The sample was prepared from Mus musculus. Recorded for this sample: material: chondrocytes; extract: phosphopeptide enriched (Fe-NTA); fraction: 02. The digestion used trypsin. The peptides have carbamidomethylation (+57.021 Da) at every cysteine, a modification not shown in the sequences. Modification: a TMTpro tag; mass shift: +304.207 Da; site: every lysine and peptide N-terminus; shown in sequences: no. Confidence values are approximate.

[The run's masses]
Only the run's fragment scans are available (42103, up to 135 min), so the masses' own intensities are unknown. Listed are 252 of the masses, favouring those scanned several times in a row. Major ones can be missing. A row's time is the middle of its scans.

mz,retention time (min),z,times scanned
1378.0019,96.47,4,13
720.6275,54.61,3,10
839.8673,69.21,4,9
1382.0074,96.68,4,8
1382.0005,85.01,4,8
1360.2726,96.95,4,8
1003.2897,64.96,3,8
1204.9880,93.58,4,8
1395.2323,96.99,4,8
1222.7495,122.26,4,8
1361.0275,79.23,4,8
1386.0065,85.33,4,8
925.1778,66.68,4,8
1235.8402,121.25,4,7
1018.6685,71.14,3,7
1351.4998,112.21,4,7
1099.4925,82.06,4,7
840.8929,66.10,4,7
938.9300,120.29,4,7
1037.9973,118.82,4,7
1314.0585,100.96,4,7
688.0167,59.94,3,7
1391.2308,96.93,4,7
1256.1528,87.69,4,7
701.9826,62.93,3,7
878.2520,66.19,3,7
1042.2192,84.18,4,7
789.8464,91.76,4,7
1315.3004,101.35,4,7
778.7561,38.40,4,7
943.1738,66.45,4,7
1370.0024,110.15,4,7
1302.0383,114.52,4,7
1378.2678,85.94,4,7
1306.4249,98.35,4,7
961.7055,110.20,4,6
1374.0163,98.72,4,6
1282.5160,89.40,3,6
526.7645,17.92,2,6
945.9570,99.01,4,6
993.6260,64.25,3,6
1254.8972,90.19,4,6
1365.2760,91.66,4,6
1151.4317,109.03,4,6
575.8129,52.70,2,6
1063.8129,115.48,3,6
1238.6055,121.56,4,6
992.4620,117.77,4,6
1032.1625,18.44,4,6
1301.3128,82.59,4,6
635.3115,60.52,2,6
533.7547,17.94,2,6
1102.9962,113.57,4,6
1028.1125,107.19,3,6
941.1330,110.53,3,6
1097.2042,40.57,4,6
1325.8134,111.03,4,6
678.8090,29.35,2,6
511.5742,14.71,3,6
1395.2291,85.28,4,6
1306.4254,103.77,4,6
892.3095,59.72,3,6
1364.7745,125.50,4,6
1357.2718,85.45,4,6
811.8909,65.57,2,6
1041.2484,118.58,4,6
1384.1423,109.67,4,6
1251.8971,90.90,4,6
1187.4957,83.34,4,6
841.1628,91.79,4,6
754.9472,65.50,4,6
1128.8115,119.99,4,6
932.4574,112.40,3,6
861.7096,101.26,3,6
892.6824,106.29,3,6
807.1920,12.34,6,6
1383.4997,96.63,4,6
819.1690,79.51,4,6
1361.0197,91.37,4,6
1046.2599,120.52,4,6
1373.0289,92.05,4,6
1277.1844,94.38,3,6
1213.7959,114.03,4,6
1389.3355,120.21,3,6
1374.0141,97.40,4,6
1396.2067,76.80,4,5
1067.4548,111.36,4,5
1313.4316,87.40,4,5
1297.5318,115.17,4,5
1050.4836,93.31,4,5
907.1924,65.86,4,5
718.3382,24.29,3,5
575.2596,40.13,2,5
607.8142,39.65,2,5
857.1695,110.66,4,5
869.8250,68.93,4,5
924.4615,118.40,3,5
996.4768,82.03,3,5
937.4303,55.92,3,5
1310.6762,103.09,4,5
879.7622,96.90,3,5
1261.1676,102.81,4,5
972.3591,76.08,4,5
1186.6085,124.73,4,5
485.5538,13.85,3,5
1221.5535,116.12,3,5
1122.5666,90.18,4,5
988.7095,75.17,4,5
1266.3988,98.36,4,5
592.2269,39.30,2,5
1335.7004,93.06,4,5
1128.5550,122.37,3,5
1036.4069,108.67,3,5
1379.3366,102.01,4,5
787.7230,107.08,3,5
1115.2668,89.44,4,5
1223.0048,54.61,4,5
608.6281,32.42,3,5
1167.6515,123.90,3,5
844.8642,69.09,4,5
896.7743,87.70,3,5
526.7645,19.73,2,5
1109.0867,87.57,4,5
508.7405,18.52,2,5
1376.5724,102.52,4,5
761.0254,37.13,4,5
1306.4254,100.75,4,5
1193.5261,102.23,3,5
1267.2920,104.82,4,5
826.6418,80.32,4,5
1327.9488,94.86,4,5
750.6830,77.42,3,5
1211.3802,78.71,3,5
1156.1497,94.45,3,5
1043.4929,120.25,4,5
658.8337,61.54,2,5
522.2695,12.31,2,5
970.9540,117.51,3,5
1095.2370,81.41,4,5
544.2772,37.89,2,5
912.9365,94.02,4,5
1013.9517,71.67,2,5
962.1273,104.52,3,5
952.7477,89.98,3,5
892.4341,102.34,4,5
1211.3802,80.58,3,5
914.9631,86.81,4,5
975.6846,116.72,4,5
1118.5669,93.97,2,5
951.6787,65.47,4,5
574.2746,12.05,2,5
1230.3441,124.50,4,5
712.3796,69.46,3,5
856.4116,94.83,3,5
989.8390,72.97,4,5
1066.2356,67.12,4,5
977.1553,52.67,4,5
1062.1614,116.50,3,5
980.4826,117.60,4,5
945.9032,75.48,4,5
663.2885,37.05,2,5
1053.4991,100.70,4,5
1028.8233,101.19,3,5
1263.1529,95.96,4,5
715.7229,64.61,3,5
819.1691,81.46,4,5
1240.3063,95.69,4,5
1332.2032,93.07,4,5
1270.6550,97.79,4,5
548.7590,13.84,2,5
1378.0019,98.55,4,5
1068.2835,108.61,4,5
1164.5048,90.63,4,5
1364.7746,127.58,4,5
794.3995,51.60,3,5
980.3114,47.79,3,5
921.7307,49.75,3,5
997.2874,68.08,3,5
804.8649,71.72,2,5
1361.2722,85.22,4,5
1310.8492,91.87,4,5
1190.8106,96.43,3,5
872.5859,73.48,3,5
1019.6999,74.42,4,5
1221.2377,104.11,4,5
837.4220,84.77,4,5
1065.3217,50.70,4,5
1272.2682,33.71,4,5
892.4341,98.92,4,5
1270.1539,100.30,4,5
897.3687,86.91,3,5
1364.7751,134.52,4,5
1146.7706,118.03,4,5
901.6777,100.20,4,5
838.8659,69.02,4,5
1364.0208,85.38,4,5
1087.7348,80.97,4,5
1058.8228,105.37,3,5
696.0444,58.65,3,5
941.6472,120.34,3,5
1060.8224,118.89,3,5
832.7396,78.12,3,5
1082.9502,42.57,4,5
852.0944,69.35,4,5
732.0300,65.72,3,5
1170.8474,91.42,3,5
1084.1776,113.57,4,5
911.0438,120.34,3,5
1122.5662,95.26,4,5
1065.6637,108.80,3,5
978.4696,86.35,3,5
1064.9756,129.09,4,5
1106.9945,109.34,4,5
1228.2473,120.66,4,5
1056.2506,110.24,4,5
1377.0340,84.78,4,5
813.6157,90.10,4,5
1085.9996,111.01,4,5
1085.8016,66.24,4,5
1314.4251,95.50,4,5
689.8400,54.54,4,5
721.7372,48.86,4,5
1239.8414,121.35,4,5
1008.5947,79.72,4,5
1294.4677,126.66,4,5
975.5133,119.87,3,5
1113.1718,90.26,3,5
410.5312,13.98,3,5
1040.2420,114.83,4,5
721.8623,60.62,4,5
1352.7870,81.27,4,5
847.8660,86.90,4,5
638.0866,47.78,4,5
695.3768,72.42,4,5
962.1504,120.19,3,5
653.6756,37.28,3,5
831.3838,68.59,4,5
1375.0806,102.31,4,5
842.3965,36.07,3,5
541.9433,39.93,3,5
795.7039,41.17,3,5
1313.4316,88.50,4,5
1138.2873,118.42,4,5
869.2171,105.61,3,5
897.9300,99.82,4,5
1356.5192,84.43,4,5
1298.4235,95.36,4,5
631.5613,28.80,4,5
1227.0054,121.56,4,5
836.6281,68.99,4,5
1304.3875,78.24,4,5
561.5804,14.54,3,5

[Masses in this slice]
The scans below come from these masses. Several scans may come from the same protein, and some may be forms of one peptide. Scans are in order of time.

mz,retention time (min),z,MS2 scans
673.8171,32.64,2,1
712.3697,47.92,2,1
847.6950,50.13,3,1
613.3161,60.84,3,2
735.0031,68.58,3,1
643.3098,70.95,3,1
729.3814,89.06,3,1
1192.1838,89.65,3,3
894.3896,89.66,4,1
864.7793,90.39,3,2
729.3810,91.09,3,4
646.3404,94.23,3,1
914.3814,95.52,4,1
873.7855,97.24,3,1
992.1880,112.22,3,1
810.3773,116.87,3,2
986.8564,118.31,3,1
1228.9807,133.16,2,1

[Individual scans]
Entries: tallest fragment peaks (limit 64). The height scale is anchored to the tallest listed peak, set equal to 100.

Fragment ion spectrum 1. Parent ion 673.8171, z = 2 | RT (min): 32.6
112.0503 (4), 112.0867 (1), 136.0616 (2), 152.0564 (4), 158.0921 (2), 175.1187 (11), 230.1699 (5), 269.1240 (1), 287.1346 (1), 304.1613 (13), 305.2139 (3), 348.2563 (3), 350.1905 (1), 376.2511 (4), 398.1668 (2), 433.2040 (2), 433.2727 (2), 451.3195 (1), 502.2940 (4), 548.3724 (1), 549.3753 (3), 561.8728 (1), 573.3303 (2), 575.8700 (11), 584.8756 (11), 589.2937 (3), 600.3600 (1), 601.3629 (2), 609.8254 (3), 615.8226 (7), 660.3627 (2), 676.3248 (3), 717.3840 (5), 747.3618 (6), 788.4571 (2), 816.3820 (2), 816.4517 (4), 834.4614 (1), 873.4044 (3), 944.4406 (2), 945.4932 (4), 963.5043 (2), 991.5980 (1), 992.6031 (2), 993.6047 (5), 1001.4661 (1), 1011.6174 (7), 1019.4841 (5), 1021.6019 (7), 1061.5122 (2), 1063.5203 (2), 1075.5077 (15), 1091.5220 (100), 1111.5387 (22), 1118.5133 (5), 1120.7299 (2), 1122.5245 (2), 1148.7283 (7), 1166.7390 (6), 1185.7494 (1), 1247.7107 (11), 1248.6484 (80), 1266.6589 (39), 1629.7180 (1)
Peak annotations:
175.12	y1 +R
304.16	y2 +E
433.20	y3 +E
589.29	y5 +GV
676.32	y6 +S
747.36	y7 +A
376.25	b1 +A
433.27	b2 +G
158.09	y1-NH3
287.13	y2-NH3
816.38	y8-H3PO4
873.40	y9-H3PO4
502.29	b3-H3PO4
573.33	b4-H3PO4
660.36	b5-H3PO4
717.38	b6-H3PO4
816.45	b7-H3PO4
945.49	b8-H3PO4
348.26	a1
112.09	immonium R-NH3
305.21	intact tag
Leading candidate: AGS(ph)ASGVEER
Certainty: secure
From: ADP-ribosylation factor-like protein 6-interacting protein 4 (Arl6ip4, Q9JM93)

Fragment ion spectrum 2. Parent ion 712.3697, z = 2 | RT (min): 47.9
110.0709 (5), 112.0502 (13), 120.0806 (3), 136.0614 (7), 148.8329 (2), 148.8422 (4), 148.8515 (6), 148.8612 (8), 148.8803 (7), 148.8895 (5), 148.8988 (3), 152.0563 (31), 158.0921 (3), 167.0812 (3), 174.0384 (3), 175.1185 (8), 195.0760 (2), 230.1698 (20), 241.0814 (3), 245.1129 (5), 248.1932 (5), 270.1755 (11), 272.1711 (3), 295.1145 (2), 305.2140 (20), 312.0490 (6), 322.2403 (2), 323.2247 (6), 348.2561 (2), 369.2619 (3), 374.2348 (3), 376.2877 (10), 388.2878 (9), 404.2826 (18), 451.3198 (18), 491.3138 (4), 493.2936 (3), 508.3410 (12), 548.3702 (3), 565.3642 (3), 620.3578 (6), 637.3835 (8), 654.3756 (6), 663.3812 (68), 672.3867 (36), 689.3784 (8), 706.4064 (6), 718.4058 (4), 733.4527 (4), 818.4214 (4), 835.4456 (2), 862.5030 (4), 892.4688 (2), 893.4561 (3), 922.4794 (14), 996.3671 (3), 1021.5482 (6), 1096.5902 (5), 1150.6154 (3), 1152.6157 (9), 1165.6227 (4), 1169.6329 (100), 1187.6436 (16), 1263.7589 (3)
Peak annotations:
451.32	y1 +K
508.34	y2 +G
637.38	y3 +E
404.28	b1 +V
491.31	b2 +S
620.36	b3 +E
706.41	y4-H3PO4
835.45	y5-H3PO4
922.48	y6-H3PO4
689.38	b4-H3PO4
818.42	b5-H3PO4
376.29	a1
663.38	precursor-H3PO4 2+
305.21	intact tag
Leading candidate: VSES(ph)EGK
Certainty: secure
From: Oxysterol-binding protein-related protein 11 (Osbpl11, Q8CI95)

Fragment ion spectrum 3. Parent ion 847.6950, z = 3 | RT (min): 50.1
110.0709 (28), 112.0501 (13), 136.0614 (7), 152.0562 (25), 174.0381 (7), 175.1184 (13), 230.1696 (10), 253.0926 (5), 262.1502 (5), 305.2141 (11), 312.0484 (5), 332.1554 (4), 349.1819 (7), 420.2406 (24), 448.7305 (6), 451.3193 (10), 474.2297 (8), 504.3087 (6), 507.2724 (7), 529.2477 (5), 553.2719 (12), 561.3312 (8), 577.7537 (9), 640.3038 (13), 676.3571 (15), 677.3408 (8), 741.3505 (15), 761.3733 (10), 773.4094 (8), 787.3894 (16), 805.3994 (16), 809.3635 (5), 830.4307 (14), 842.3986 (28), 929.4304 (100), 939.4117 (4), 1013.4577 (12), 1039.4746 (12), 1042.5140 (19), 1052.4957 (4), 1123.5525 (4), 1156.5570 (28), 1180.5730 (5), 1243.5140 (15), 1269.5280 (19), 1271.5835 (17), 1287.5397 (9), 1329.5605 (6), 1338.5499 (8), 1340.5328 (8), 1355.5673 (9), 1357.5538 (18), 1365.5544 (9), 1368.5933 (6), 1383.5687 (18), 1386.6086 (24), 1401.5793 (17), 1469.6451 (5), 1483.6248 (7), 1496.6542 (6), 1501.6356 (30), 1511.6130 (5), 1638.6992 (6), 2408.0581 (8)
Peak annotations:
175.12	y1 +R
262.15	y2 +S
349.18	y3 +S
553.27	y5 +GF
640.30	y6 +S
741.35	y7 +T
842.40	y8 +T
929.43	y9 +S
1042.51	y10 +I
1156.56	y11 +N
1271.58	y12 +D
1386.61	y13 +D
1501.64	y14 +D
1638.70	y15 +H
420.24	b1 +D
507.27	b2 +S
332.16	y3-NH3
1368.59	y13-H2O
1483.62	y14-H2O
677.34	b4-H3PO4
805.40	b5-H3PO4
529.25	b7-H3PO4 2+
1287.54	b9-H3PO4
1401.58	b10-H3PO4
253.09	HD internal
110.07	immonium H
305.21	intact tag
Leading candidate: DSTS(ph)QHDDDNISTTSGFSSR
Certainty: uncertain
Other contenders: DST(ph)SQHDDDNISTTSGFSSR (outside chance)
The doubt is over which residue is modified.
From: Nuclear pore complex protein Nup153 (Nup153, E9Q3G8)

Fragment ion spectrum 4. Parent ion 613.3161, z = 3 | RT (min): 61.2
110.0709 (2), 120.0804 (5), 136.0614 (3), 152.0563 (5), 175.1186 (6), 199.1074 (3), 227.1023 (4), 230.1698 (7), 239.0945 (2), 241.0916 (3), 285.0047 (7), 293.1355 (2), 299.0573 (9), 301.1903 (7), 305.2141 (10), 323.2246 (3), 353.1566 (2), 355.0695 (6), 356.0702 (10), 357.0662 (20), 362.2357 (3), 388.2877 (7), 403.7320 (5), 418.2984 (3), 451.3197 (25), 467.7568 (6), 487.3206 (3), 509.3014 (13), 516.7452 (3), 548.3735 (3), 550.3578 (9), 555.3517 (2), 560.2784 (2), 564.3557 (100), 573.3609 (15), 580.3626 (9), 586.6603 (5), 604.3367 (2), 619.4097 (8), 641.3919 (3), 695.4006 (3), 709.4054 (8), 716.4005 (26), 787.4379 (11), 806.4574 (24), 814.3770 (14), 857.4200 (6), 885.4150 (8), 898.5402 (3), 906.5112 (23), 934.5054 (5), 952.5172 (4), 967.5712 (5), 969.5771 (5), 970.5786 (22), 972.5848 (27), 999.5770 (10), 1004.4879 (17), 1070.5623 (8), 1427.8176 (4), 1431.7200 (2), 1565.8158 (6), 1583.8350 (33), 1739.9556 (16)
Peak annotations:
451.32	y1 +K
580.36	y2 +E
709.41	y3 +E
806.46	y4 +P
403.73	y4 2+
814.38	b4
885.42	b5 +A
516.75	b6 2+ +F
301.19	b3-H3PO4 2+
716.40	b4-H3PO4
787.44	b5-H3PO4
934.51	b6-H3PO4
467.76	b6-H3PO4 2+
857.42	a5
120.08	immonium F
305.21	intact tag
Leading candidate: RAS(ph)DAFPEEK
Certainty: secure
From: Breast cancer type 1 susceptibility protein homolog (Brca1, P48754)

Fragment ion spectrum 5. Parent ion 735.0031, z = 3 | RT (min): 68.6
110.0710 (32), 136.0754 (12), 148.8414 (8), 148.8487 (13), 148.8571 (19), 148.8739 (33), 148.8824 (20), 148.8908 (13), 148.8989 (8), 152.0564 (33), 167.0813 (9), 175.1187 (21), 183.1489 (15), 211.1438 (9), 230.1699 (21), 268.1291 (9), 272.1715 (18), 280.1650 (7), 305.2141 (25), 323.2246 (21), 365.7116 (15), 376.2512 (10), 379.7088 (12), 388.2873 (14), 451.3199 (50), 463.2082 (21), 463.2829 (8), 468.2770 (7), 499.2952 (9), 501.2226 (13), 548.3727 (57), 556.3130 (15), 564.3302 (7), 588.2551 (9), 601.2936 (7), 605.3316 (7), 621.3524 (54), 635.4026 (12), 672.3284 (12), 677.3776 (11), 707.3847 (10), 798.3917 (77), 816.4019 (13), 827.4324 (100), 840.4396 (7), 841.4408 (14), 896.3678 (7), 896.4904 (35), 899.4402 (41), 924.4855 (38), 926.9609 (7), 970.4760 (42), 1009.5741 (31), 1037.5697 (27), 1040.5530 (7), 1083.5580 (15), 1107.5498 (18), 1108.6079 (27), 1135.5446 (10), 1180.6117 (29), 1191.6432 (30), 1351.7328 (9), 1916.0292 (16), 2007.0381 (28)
Peak annotations:
451.32	y1 +K
379.71	y3 2+ +FC
463.21	y4 2+ +S(ph)
376.25	b1 +A
463.28	b2 +S
564.33	b3 +T
621.35	b4 +G
827.43	y4-H3PO4
110.07	immonium H
305.21	intact tag
Leading candidate: ASTGGHQSSCS(ph)FCK via the M+1 peak
Certainty: outside chance
Other contenders: ASTGGHQS(ph)SCSFCK via the M+1 peak (outside chance); ASTGGHQSS(ph)CSFCK via the M+1 peak (outside chance)
The doubt is over which residue is modified.
From: RNA binding motif protein 6 (Rbm6, S4R1W5), if the peptide is right

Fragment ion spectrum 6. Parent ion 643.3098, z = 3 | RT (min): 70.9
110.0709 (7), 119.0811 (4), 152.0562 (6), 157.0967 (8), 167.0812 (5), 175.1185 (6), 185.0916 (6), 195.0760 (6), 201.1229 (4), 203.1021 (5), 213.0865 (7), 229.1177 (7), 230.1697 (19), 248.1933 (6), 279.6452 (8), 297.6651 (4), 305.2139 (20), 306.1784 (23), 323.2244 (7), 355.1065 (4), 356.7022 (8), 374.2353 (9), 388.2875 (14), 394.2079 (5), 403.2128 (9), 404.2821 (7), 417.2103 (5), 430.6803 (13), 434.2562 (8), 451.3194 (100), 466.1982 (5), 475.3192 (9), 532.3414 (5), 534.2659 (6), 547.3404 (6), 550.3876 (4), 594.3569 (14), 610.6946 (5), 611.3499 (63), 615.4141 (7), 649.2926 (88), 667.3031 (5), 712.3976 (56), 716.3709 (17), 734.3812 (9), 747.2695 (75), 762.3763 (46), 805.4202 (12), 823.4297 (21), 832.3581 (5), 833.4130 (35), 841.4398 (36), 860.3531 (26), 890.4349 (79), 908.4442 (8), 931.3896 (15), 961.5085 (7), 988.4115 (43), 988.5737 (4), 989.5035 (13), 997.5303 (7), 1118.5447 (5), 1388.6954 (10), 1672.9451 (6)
Peak annotations:
451.32	y1 +K
611.35	y2 +C
306.18	y2 2+
712.40	y3 +T
356.70	y3 2+
841.44	y4 +E
997.53	y6 +GV
747.27	b3 +S(ph)CD
860.35	b4 +L
931.39	b5 +A
988.41	b6 +G
297.67	y2-NH3 2+
823.43	y4-H2O
534.27	b2-H3PO4
649.29	b3-H3PO4
762.38	b4-H3PO4
833.41	b5-H3PO4
890.43	b6-H3PO4
989.50	b7-H3PO4
1118.54	b8-H3PO4
832.36	a4
157.10	GV internal
201.12	DL-CO internal
229.12	DL internal
305.21	intact tag
Leading candidate: S(ph)CDLAGVETCK
Certainty: secure
From: Leucine carboxyl methyltransferase 1 (Lcmt1, A2RTH5)

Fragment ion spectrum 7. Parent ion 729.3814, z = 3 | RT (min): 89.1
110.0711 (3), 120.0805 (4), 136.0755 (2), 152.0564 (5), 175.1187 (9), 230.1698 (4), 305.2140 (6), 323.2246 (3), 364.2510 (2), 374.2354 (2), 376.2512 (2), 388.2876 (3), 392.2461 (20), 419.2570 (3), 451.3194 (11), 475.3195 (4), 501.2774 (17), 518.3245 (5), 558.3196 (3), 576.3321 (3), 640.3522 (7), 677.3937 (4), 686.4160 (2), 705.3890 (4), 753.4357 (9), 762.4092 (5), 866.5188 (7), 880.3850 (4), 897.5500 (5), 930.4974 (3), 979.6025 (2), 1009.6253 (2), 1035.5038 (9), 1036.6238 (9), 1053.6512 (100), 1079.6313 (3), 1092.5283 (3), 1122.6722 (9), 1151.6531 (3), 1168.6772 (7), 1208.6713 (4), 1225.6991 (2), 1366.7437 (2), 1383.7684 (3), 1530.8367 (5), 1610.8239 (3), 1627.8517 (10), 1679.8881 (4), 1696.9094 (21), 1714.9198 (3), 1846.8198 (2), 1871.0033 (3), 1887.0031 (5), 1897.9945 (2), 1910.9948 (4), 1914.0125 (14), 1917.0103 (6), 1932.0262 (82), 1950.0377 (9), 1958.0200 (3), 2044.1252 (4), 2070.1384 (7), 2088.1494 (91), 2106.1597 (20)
Peak annotations:
175.12	y1 +R
501.28	y4 +PQT
1053.65	y9
1168.68	y10 +D
1225.70	y11 +G
1383.77	y13 +GT
1530.84	y14 +F
392.25	b1 +S
640.35	y5-NH3
753.44	y6-NH3
866.52	y7-NH3
979.60	y8-NH3
1036.62	y9-NH3
518.32	y9-H2O 2+
1151.65	y10-NH3
576.33	y10-NH3 2+
1208.67	y11-NH3
1366.74	y13-NH3
1696.91	y16-H3PO4
558.32	b3-H3PO4
705.39	b4-H3PO4
762.41	b5-H3PO4
1035.50	b8-H3PO4
1092.53	b9-H3PO4
364.25	a1
120.08	immonium F
305.21	intact tag
Leading candidate: SPS(ph)FGTGDGLLLRPQTR
Certainty: probable
Other contenders: S(ph)PSFGTGDGLLLRPQTR (outside chance)
The doubt is over which residue is modified.
From: Rho guanine nucleotide exchange factor 17 (Arhgef17, Q80U35)

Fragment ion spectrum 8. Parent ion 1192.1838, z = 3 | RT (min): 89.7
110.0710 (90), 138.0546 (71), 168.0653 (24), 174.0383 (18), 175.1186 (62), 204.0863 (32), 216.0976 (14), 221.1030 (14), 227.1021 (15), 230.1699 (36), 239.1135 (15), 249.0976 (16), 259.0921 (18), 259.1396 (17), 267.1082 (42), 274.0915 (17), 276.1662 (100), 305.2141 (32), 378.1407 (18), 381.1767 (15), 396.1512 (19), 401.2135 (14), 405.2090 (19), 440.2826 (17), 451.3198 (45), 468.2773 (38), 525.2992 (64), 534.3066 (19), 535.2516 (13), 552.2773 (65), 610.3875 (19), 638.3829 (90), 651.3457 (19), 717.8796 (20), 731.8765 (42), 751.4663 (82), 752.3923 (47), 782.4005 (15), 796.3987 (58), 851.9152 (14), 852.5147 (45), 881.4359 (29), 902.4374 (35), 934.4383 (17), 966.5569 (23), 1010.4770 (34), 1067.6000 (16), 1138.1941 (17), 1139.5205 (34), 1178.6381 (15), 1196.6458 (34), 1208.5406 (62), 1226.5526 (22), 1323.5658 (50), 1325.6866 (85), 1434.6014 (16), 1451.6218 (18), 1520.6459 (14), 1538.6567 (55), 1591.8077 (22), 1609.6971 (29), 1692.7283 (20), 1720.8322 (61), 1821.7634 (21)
Peak annotations:
175.12	y1 +R
276.17	y2 +T
405.21	y3 +E
552.28	y4 +F
651.35	y5 +V
752.39	y6 +T
881.44	y7 +E
1010.48	y8 +E
1139.52	y9 +E
468.28	b1 +Y
525.30	b2 +G
638.38	b3 +L
751.47	b4 +L
852.51	b5 +T
966.56	b6 +N
1067.60	b7 +T
1196.65	b8 +E
1325.69	b9 +E
731.88	b10 2+ +H
796.40	b11 2+ +E
1720.83	b12 +E
934.44	b13 2+ +M(ox)
259.14	y2-NH3
535.25	y4-NH3
1208.54	y10-H3PO4
1323.57	y11-H3PO4
1451.62	y12-H3PO4
1538.66	y13-H3PO4
1609.70	y14-H3PO4
1178.64	b8-H2O
851.92	b12-H2O 2+
440.28	a1
610.39	a3
216.10	TN internal
239.11	EH-CO internal
249.10	EH-H2O internal
259.09	EE internal
267.11	EH internal
378.14	EEH-H2O internal
396.15	EEH internal
110.07	immonium H
305.21	intact tag
Leading candidate: YGLLTNTEEHEEM(ox)ASQDS(ph)EEETVFETR
Certainty: secure
From: Protein FAM174C (Fam174c, Q9DAZ5)

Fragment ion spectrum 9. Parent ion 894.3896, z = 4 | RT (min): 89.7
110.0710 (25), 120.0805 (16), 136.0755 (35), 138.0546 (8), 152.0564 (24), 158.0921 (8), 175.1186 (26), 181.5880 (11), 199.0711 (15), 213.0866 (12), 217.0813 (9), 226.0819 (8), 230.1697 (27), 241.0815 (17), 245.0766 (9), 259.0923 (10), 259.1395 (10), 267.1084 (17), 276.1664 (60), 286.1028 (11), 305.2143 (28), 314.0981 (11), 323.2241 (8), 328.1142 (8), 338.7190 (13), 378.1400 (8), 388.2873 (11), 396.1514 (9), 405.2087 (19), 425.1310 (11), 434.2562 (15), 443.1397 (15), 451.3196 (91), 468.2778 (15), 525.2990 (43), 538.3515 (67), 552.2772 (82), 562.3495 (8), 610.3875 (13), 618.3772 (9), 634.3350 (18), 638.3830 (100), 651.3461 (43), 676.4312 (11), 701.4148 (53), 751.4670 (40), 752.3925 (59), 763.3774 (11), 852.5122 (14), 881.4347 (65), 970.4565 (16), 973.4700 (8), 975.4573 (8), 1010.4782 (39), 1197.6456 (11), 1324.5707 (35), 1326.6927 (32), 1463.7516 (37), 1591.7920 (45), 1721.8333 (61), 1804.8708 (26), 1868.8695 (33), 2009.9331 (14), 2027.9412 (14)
Same neutral mass as scan 8, in a different charge state and at about the same time. The peaks in common include that scan's y1, y2, y3, y4, y5, y6, y7 and y8.
Peak annotations:
175.12	y1 +R
276.17	y2 +T
405.21	y3 +E
552.28	y4 +F
651.35	y5 +V
752.39	y6 +T
881.43	y7 +E
1010.48	y8 +E
468.28	b1 +Y
525.30	b2 +G
638.38	b3 +L
751.47	b4 +L
852.51	b5 +T
1591.79	b11
158.09	y1-NH3
259.14	y2-NH3
610.39	a3
241.08	EE-H2O internal
259.09	EE internal
267.11	EH internal
378.14	EEH-H2O internal
396.15	EEH internal
110.07	immonium H
120.08	immonium F
136.08	immonium Y
305.21	intact tag
Leading candidate: YGLLTNTEEHEEM(ox)ASQDS(ph)EEETVFETR
Certainty: uncertain
Other contenders: YGLLTNTEEHEEM(ox)AS(ph)QDSEEETVFETR (outside chance); YGLLTNT(ph)EEHEEM(ox)ASQDSEEETVFETR (outside chance)
The doubt is over which residue is modified.
From: Protein FAM174C (Fam174c, Q9DAZ5)

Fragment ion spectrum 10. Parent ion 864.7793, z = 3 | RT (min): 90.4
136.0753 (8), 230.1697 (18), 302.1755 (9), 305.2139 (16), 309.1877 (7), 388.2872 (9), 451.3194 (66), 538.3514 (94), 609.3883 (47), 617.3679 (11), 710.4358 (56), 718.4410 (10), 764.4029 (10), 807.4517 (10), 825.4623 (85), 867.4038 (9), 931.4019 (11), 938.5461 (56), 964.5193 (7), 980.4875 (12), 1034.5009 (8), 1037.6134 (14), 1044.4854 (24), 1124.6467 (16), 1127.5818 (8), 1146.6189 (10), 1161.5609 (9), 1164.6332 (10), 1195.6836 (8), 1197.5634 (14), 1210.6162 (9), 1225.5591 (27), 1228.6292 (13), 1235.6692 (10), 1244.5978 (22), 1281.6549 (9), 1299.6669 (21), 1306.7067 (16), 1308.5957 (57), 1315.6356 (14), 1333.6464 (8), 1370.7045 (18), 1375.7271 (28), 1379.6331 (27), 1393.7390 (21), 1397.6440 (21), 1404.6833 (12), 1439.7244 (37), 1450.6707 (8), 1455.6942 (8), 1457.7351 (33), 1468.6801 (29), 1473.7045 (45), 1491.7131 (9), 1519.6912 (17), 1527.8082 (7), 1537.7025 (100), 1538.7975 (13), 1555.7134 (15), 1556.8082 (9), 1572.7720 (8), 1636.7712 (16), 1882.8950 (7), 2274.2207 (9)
Peak annotations:
451.32	y1 +K
538.35	y2 +S
609.39	y3 +A
710.44	y4 +T
825.46	y5 +D
938.55	y6 +I
1037.61	y7 +V
1124.65	y8 +S
1195.68	y9 +A
1225.56	b7
1397.64	b9 +TA
1468.68	b10 +A
1555.71	b11 +S
1882.90	b14 +VID
807.45	y5-H2O
617.37	b3-H3PO4
309.19	b3-H3PO4 2+
764.40	b4-H3PO4
931.40	b5-H2O
964.52	b6-H3PO4
1044.49	b6-H2O
1127.58	b7-H3PO4
1161.56	b7-CH4SO
1228.63	b8-H3PO4
1308.60	b8-H2O
1299.67	b9-H3PO4
1333.65	b9-CH4SO
1379.63	b9-H2O
1370.70	b10-H3PO4
1404.68	b10-CH4SO
1450.67	b10-H2O
1457.74	b11-H3PO4
1491.71	b11-CH4SO
1537.70	b11-H2O
1556.81	b12-H3PO4
1636.77	b12-H2O
1197.56	a7
136.08	immonium Y
305.21	intact tag
Leading candidate: RSS(ph)M(ox)SLYTAASVIDTASK
Certainty: uncertain
Other contenders: RS(ph)SM(ox)SLYTAASVIDTASK (uncertain)
The doubt is over which residue is modified.
From: Rho guanine nucleotide exchange factor 17 (Arhgef17, Q80U35)

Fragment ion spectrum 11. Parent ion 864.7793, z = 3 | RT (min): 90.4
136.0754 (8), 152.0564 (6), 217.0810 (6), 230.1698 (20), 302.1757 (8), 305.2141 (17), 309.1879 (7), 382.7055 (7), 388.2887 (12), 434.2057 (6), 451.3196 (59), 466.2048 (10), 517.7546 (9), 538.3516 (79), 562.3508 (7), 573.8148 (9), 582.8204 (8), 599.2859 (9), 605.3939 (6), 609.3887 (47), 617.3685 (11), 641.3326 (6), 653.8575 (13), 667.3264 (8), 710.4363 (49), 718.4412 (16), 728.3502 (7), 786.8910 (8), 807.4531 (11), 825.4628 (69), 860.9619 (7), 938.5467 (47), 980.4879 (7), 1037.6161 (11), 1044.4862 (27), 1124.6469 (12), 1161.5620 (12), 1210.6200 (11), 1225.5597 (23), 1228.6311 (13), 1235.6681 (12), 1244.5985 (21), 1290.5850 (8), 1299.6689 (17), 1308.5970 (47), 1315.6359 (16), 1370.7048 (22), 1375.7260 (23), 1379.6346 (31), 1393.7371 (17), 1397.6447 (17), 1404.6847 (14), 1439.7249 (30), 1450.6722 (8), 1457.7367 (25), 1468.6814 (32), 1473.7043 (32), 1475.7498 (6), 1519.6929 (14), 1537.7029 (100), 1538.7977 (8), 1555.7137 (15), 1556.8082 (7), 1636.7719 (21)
Peak annotations:
451.32	y1 +K
538.35	y2 +S
609.39	y3 +A
710.44	y4 +T
825.46	y5 +D
938.55	y6 +I
1037.62	y7 +V
1124.65	y8 +S
1225.56	b7
1397.64	b9 +TA
1468.68	b10 +A
1555.71	b11 +S
807.45	y5-H2O
617.37	b3-H3PO4
309.19	b3-H3PO4 2+
382.71	b4-H3PO4 2+
466.20	b5-H2O 2+
1044.49	b6-H2O
1161.56	b7-CH4SO
1228.63	b8-H3PO4
1308.60	b8-H2O
1299.67	b9-H3PO4
1379.63	b9-H2O
1370.70	b10-H3PO4
1404.68	b10-CH4SO
1450.67	b10-H2O
1457.74	b11-H3PO4
1537.70	b11-H2O
1556.81	b12-H3PO4
1636.77	b12-H2O
217.08	DT internal
136.08	immonium Y
305.21	intact tag
Leading candidate: RSS(ph)M(ox)SLYTAASVIDTASK
Certainty: uncertain
Other contenders: RS(ph)SM(ox)SLYTAASVIDTASK (uncertain)
The doubt is over which residue is modified.
From: Rho guanine nucleotide exchange factor 17 (Arhgef17, Q80U35)

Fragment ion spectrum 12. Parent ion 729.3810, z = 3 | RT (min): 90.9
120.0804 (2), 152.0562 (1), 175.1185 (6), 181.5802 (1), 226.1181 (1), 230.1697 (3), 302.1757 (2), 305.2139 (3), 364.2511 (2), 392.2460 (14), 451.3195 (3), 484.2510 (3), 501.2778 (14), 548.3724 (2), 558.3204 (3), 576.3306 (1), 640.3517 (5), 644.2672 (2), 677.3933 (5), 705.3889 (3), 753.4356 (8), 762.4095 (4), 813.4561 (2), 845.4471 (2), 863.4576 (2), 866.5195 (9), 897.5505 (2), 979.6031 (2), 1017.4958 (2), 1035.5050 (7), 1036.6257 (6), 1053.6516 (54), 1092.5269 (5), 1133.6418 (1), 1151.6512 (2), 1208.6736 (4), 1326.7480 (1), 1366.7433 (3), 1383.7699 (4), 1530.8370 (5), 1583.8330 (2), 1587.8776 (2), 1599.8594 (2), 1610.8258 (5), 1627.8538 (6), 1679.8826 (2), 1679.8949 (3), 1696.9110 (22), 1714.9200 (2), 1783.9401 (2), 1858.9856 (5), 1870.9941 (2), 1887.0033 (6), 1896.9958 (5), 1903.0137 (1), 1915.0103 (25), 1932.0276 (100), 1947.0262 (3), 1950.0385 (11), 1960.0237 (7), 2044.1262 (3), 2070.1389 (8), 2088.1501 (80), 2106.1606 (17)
Same precursor as scan 7, but 2 min later. Shared peaks include scan 7's b1, y1, y4, y9, y13 and y14.
Peak annotations:
175.12	y1 +R
501.28	y4 +PQT
1053.65	y9
1326.75	y12 +TGD
1383.77	y13 +G
1530.84	y14 +F
392.25	b1 +S
484.25	y4-NH3
640.35	y5-NH3
753.44	y6-NH3
866.52	y7-NH3
979.60	y8-NH3
1036.63	y9-NH3
1151.65	y10-NH3
576.33	y10-NH3 2+
1208.67	y11-NH3
1366.74	y13-NH3
1599.86	y15-H3PO4
1696.91	y16-H3PO4
558.32	b3-H3PO4
705.39	b4-H3PO4
762.41	b5-H3PO4
863.46	b6-H3PO4
1035.51	b8-H3PO4
1092.53	b9-H3PO4
1587.88	b13-H3PO4
364.25	a1
120.08	immonium F
305.21	intact tag
Leading candidate: SPS(ph)FGTGDGLLLRPQTR
Certainty: probable
From: Rho guanine nucleotide exchange factor 17 (Arhgef17, Q80U35)

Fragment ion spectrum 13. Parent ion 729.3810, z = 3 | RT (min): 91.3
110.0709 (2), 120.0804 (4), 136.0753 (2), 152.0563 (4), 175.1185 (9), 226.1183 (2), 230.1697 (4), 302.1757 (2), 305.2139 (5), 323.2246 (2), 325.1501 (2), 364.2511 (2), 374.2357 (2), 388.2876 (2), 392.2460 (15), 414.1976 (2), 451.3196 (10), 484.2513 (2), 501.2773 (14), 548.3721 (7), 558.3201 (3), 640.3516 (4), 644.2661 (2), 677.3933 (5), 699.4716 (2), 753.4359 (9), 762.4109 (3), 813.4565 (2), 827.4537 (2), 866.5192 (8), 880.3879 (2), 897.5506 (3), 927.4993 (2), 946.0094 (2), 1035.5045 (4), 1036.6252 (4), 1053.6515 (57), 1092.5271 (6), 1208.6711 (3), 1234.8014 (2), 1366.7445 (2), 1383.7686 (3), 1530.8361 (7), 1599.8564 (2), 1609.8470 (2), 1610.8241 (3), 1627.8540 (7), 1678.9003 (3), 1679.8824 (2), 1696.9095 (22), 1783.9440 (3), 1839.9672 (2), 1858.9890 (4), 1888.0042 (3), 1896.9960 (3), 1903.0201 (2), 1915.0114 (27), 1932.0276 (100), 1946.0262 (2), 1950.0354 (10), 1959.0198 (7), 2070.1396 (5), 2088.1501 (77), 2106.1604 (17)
The same precursor as scan 12 and at about the same time. Recurring here: scan 12's b1, y1, y4, y9, y13 and y14.
Peak annotations:
175.12	y1 +R
501.28	y4 +PQT
1053.65	y9
1383.77	y13
1530.84	y14 +F
392.25	b1 +S
484.25	y4-NH3
640.35	y5-NH3
753.44	y6-NH3
866.52	y7-NH3
1036.63	y9-NH3
1208.67	y11-NH3
1366.74	y13-NH3
1599.86	y15-H3PO4
1696.91	y16-H3PO4
558.32	b3-H3PO4
762.41	b5-H3PO4
1035.50	b8-H3PO4
1092.53	b9-H3PO4
364.25	a1
120.08	immonium F
305.21	intact tag
Leading candidate: SPS(ph)FGTGDGLLLRPQTR
Certainty: secure
From: Rho guanine nucleotide exchange factor 17 (Arhgef17, Q80U35)

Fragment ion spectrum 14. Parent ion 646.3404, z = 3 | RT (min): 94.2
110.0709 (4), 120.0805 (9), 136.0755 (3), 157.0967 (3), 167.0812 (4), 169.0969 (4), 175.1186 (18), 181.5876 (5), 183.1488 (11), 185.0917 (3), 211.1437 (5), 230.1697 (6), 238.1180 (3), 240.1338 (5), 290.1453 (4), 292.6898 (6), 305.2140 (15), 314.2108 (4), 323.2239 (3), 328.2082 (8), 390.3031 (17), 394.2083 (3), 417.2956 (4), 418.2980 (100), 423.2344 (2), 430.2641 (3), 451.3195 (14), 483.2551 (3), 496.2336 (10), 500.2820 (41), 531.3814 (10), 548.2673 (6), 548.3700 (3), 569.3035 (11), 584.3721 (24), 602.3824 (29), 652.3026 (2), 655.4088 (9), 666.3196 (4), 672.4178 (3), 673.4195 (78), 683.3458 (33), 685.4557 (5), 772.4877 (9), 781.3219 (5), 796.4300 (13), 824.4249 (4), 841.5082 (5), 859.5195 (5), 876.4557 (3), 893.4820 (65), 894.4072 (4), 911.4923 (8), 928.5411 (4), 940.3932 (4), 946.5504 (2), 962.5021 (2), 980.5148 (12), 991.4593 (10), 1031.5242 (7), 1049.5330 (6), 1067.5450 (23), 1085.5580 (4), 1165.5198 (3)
Peak annotations:
175.12	y1 +R
290.15	y2 +D
500.28	y4 +PL
781.32	y6 +NS(ph)
894.41	y7 +L
991.46	y8 +P
496.23	y8 2+
1165.52	y10 +SS
418.30	b1 +I
602.38	b3 +PS
673.42	b4 +A
772.49	b5 +V
859.52	b6 +S
946.55	b7 +S
483.26	y4-NH3
569.30	y5-H3PO4
683.35	y6-H3PO4
796.43	y7-H3PO4
893.48	y8-H3PO4
980.51	y9-H3PO4
1067.55	y10-H3PO4
584.37	b3-H2O
655.41	b4-H2O
841.51	b6-H2O
928.54	b7-H2O
390.30	a1
157.10	PS-CO internal
167.08	PS-H2O internal
183.15	PL-CO internal
185.09	PS internal
211.14	PL internal
305.21	intact tag
Leading candidate: IPSAVSSPLNS(ph)PLDR
Certainty: secure
From: Nuclear pore complex protein Nup153 (Nup153, E9Q3G8)

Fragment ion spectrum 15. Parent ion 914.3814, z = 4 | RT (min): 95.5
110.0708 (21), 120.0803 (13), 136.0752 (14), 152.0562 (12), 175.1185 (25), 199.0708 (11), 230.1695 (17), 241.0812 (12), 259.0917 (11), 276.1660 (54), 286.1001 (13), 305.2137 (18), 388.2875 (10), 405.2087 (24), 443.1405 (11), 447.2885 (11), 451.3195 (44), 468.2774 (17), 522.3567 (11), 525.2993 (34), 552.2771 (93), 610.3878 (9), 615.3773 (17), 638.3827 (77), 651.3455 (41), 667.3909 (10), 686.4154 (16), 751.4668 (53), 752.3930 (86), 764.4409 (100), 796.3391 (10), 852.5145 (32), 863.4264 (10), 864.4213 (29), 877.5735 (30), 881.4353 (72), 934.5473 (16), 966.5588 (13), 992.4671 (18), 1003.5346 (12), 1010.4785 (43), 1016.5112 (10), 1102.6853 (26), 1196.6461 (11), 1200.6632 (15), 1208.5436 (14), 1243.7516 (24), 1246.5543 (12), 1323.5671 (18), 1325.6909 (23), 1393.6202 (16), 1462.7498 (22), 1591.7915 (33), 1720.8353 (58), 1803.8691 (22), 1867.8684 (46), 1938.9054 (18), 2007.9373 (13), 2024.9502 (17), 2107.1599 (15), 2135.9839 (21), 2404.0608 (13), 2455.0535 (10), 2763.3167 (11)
Relative to scan 8, the neutral mass is about 79.97 Da heavier. The peaks in common include that scan's y1, y2, y3, y4, y5, y6, y7 and y8.
Peak annotations:
175.12	y1 +R
276.17	y2 +T
405.21	y3 +E
552.28	y4 +F
651.35	y5 +V
752.39	y6 +T
881.44	y7 +E
1010.48	y8 +E
468.28	b1 +Y
525.30	b2 +G
638.38	b3 +L
751.47	b4 +L
852.51	b5 +T
966.56	b6 +N
1196.65	b8 +TE
1325.69	b9 +E
1462.75	b10 +H
1591.79	b11 +E
1720.84	b12 +E
1867.87	b13 +M(ox)
1938.91	b14 +A
863.43	y7-H2O
992.47	y8-H2O
1208.54	y10-H3PO4
1323.57	y11-H3PO4
1803.87	b13-CH4SO
2007.94	b15-H3PO4
2135.98	b16-H3PO4
610.39	a3
241.08	EE-H2O internal
259.09	EE internal
110.07	immonium H
120.08	immonium F
136.08	immonium Y
305.21	intact tag
Leading candidate: YGLLTNTEEHEEM(ox)AS(ph)QDS(ph)EEETVFETR
Certainty: secure
From: Protein FAM174C (Fam174c, Q9DAZ5)

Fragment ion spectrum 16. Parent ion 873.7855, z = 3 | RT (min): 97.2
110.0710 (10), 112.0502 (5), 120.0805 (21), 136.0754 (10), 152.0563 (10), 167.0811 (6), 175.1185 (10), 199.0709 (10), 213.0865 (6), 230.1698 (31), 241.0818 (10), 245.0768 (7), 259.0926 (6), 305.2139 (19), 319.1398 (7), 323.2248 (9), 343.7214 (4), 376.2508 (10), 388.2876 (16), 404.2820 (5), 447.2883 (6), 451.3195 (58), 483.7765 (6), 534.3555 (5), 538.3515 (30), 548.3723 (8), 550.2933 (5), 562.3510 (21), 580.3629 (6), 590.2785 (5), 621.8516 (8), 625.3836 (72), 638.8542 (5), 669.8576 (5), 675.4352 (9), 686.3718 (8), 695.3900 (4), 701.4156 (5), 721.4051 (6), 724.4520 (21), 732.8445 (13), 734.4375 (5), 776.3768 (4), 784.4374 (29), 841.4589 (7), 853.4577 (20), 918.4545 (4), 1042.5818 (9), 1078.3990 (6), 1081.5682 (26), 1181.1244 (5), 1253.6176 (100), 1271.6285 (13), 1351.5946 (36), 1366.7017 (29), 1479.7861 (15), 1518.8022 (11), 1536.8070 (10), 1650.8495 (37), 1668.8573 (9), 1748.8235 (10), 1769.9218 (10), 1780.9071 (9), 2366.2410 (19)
Peak annotations:
451.32	y1 +K
538.35	y2 +S
625.38	y3 +S
724.45	y4 +V
1042.58	y7 +GNF
918.45	y14 2+
376.25	b1 +A
784.44	b4 +RHD
590.28	b7 2+ +S(ph)LD
1351.59	b9 +GD
732.84	b10 2+ +I
1748.82	b13 +LGN
853.46	b5-H3PO4
483.78	b6-H3PO4 2+
1081.57	b7-H3PO4
1253.62	b9-H3PO4
1366.70	b10-H3PO4
1479.79	b11-H3PO4
1536.81	b12-H3PO4
1650.85	b13-H3PO4
319.14	GNF internal
110.07	immonium H
120.08	immonium F
305.21	intact tag
Leading candidate: ARHDS(ph)LDGDILGNFVSSK
Certainty: secure
From: Probable ubiquitin carboxyl-terminal hydrolase MINDY-4 (Mindy4, Q3UQI9)

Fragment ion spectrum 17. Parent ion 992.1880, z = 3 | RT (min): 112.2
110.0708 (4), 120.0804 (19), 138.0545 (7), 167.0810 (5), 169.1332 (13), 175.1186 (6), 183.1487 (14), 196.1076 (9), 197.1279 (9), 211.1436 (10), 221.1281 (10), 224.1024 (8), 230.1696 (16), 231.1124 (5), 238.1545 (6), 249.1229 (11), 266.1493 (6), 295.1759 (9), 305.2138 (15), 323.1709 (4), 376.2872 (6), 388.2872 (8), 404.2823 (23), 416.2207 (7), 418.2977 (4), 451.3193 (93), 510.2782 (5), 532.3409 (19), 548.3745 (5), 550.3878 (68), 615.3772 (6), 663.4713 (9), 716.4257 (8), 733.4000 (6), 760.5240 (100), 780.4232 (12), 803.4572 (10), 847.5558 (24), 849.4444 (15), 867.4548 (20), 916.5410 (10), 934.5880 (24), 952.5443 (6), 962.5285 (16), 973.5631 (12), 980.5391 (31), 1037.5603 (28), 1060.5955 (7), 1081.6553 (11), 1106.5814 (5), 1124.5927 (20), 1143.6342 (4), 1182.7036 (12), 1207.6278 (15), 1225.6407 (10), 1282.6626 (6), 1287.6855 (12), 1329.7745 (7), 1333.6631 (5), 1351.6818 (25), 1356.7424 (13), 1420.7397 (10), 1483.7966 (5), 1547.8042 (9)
Peak annotations:
451.32	y1 +K
550.39	y2 +V
663.47	y3 +I
760.52	y4 +P
847.56	y5 +S
934.59	y6 +S
1081.66	y7 +F
1182.70	y8 +T
1329.77	y9 +F
404.28	b1 +V
532.34	b2 +Q
780.42	b4 +M(ox)T
867.45	b5 +S
980.54	b6 +L
1037.56	b7 +G
1124.59	b8 +S
1225.64	b9 +T
1282.66	b10 +G
615.38	b3-CH4SO
716.43	b4-CH4SO
803.46	b5-CH4SO
849.44	b5-H2O
916.54	b6-CH4SO
962.53	b6-H2O
973.56	b7-CH4SO
1060.60	b8-CH4SO
1106.58	b8-H2O
1207.63	b9-H2O
1351.68	b11-H3PO4
1547.80	b13-H3PO4
376.29	a1
952.54	a6
169.13	PV-CO internal
183.15	PI-CO internal
197.13	PV internal
211.14	PI internal
221.13	FT-CO internal
231.11	FT-H2O internal
249.12	FT internal
120.08	immonium F
305.21	intact tag
Leading candidate: VQM(ox)TSLGSTGS(ph)PVFTFSSPIVK
Certainty: secure
From: Nuclear pore complex protein Nup153 (Nup153, E9Q3G8)

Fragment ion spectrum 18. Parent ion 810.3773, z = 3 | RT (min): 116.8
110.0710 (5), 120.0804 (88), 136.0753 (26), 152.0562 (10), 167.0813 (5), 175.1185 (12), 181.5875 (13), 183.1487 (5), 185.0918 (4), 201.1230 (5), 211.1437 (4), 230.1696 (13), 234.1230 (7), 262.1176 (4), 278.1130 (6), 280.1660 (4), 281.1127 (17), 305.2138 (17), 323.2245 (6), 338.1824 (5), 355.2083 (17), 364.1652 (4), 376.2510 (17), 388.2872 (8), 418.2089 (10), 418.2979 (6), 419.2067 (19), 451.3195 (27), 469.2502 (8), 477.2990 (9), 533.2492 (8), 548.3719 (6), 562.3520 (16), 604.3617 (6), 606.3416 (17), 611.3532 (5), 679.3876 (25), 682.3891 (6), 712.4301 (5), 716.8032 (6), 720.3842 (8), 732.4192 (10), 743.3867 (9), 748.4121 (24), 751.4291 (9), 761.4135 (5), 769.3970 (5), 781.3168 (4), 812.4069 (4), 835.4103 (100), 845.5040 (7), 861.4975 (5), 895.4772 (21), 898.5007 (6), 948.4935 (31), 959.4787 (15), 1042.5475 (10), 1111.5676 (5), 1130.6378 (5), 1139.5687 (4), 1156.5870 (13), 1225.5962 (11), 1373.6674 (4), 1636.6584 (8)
Peak annotations:
175.12	y1 +R
419.21	y3 +PM(ox)
533.25	y4 +N
743.39	y6 +PL
376.25	b1 +A
477.30	b2 +T
606.34	b3 +E
720.38	b4 +N
835.41	b5 +D
948.49	b6 +I
1111.57	b7 +Y
1225.60	b8 +N
355.21	y3-CH4SO
469.25	y4-CH4SO
679.39	y6-CH4SO
812.41	y7-H3PO4
959.48	y8-H3PO4
183.15	PL-CO internal
211.14	PL internal
234.12	NF-CO internal
262.12	NF internal
278.11	YN internal
120.08	immonium F
136.08	immonium Y
305.21	intact tag
Leading candidate: ATENDIYNFFS(ph)PLNPM(ox)R
Certainty: secure
From: Heterogeneous nuclear ribonucleoprotein H2 (Hnrnph2, P70333)

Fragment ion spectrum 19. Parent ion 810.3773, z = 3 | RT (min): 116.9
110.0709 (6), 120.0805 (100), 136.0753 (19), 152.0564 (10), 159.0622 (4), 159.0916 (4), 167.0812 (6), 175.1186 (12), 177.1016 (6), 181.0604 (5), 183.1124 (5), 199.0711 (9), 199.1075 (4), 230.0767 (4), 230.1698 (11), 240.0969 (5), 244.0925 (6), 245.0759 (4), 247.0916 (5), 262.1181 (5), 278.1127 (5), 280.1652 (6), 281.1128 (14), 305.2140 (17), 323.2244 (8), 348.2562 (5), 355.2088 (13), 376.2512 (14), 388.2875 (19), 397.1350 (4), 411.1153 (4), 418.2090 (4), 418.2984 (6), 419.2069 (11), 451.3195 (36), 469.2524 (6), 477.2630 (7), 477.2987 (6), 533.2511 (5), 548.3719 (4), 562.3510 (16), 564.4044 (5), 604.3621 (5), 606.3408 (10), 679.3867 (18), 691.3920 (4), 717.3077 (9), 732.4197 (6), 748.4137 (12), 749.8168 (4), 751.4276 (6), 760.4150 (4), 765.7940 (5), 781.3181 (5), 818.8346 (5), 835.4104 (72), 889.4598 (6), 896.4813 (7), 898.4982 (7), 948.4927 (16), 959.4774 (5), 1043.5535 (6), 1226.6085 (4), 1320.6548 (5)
The same precursor as scan 18 and at about the same time. The peaks in common include scan 18's b1, b2, b3, b5, b6, y1, y3 and y4.
Peak annotations:
175.12	y1 +R
419.21	y3 +PM(ox)
533.25	y4 +N
376.25	b1 +A
477.30	b2 +T
606.34	b3 +E
835.41	b5 +ND
948.49	b6 +I
355.21	y3-CH4SO
469.25	y4-CH4SO
679.39	y6-CH4SO
959.48	y8-H3PO4
348.26	a1
230.08	ND internal
244.09	EN internal
262.12	NF internal
278.11	YN internal
120.08	immonium F
136.08	immonium Y
305.21	intact tag
Leading candidate: ATENDIYNFFS(ph)PLNPM(ox)R
Certainty: probable
From: Heterogeneous nuclear ribonucleoprotein H2 (Hnrnph2, P70333)

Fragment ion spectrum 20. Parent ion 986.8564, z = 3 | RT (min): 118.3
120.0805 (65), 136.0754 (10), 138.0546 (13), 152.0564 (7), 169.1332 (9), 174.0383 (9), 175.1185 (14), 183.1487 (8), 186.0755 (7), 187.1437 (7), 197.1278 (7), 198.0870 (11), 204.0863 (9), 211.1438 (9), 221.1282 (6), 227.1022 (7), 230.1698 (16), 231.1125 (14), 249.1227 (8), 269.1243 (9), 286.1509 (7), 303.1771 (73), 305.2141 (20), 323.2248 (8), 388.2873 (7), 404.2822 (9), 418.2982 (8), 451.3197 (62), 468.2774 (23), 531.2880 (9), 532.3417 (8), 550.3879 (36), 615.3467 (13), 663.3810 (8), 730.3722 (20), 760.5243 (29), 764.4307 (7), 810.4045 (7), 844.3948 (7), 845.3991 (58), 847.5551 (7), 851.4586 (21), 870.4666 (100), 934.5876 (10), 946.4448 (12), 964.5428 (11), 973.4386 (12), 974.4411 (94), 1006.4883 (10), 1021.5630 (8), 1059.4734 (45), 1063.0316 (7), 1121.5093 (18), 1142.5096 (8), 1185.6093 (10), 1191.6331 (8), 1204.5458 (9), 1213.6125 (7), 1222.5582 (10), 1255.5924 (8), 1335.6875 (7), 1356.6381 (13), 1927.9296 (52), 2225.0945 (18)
Relative to scan 17, the neutral mass is about 15.99 Da lighter. Shared peaks include scan 17's b1, b2, y1, y2, y4, y5 and y6. Shifted by that mass: scan 17's b4 to 764.43, b5 to 851.46, b6 to 964.54, b7 to 1021.56.
Peak annotations:
451.32	y1 +K
550.39	y2 +V
760.52	y4 +PI
847.56	y5 +S
934.59	y6 +S
404.28	b1 +V
532.34	b2 +Q
663.38	b3 +M
764.43	b4 +T
851.46	b5 +S
964.54	b6 +L
1021.56	b7 +G
1191.63	b9-H2O
1335.69	b11-H3PO4
120.08	immonium F
305.21	intact tag
Leading candidate: VQMTSLGSTGS(ph)PVFTFSSPIVK
Certainty: uncertain
Other contenders: VQMTSLGS(ph)TGSPVFTFSSPIVK (outside chance); VQMTSLGSTGSPVFT(ph)FSSPIVK (outside chance); VQMTSLGST(ph)GSPVFTFSSPIVK (outside chance)
The doubt is over which residue is modified.
From: Nuclear pore complex protein Nup153 (Nup153, E9Q3G8)

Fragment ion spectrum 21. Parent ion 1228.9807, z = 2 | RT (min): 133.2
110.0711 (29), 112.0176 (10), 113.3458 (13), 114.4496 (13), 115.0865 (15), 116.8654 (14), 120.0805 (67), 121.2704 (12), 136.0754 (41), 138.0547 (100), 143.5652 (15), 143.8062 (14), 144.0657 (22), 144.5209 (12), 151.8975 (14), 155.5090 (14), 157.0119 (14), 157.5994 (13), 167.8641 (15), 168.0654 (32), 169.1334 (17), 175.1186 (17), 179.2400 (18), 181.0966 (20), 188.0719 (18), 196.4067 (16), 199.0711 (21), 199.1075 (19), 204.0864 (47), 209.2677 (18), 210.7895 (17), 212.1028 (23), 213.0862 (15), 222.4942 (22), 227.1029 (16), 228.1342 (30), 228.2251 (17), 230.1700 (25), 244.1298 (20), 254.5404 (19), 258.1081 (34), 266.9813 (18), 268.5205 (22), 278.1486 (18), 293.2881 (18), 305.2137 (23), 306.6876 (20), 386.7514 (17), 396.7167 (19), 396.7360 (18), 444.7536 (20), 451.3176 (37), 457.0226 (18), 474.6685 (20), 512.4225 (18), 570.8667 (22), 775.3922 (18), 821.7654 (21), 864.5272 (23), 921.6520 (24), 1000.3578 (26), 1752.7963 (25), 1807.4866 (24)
Peak annotations: -
Leading candidate: none found

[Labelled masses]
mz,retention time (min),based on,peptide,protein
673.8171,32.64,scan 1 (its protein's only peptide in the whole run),AGS(ph)ASGVEER,Arl6ip4 (rests on one peptide)
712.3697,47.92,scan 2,VSES(ph)EGK,Osbpl11
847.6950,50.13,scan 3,DSTS(ph)QHDDDNISTTSGFSSR (site uncertain),Nup153
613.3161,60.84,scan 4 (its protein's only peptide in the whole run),RAS(ph)DAFPEEK,Brca1 (rests on one peptide)
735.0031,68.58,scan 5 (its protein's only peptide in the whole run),ASTGGHQSSCS(ph)FCK via the M+1 peak (only a guess),"Rbm6, if the peptide is right (rests on one peptide)"
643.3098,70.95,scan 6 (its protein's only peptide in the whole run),S(ph)CDLAGVETCK,Lcmt1 (rests on one peptide)
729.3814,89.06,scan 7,SPS(ph)FGTGDGLLLRPQTR (site uncertain),Arhgef17
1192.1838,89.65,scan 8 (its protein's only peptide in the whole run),YGLLTNTEEHEEM(ox)ASQDS(ph)EEETVFETR,Fam174c (rests on one peptide)
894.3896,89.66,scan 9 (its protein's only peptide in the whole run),YGLLTNTEEHEEM(ox)ASQDS(ph)EEETVFETR (site uncertain),Fam174c (rests on one peptide)
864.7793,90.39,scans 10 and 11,RSS(ph)M(ox)SLYTAASVIDTASK (site uncertain),Arhgef17
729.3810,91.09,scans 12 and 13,SPS(ph)FGTGDGLLLRPQTR,Arhgef17
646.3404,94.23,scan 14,IPSAVSSPLNS(ph)PLDR,Nup153
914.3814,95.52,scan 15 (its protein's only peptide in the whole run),YGLLTNTEEHEEM(ox)AS(ph)QDS(ph)EEETVFETR,Fam174c (rests on one peptide)
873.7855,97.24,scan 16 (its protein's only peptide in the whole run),ARHDS(ph)LDGDILGNFVSSK,Mindy4 (rests on one peptide)
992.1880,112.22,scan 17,VQM(ox)TSLGSTGS(ph)PVFTFSSPIVK,Nup153
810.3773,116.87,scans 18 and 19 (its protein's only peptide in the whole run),ATENDIYNFFS(ph)PLNPM(ox)R,Hnrnph2 (rests on one peptide)
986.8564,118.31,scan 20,VQMTSLGSTGS(ph)PVFTFSSPIVK (site uncertain),Nup153
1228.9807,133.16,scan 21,unknown,-

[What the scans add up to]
- Scans 3, 14, 17 and 20: 3 peptides of Nuclear pore complex protein Nup153 (Nup153, E9Q3G8). These scans cover residues 172-191, 329-343 and 510-531 of its 1462 residues.
- Scans 7, 10, 11, 12 and 13: 2 peptides of Rho guanine nucleotide exchange factor 17 (Arhgef17, Q80U35). These scans cover residues 412-428 and 1322-1339 of its 2057 residues.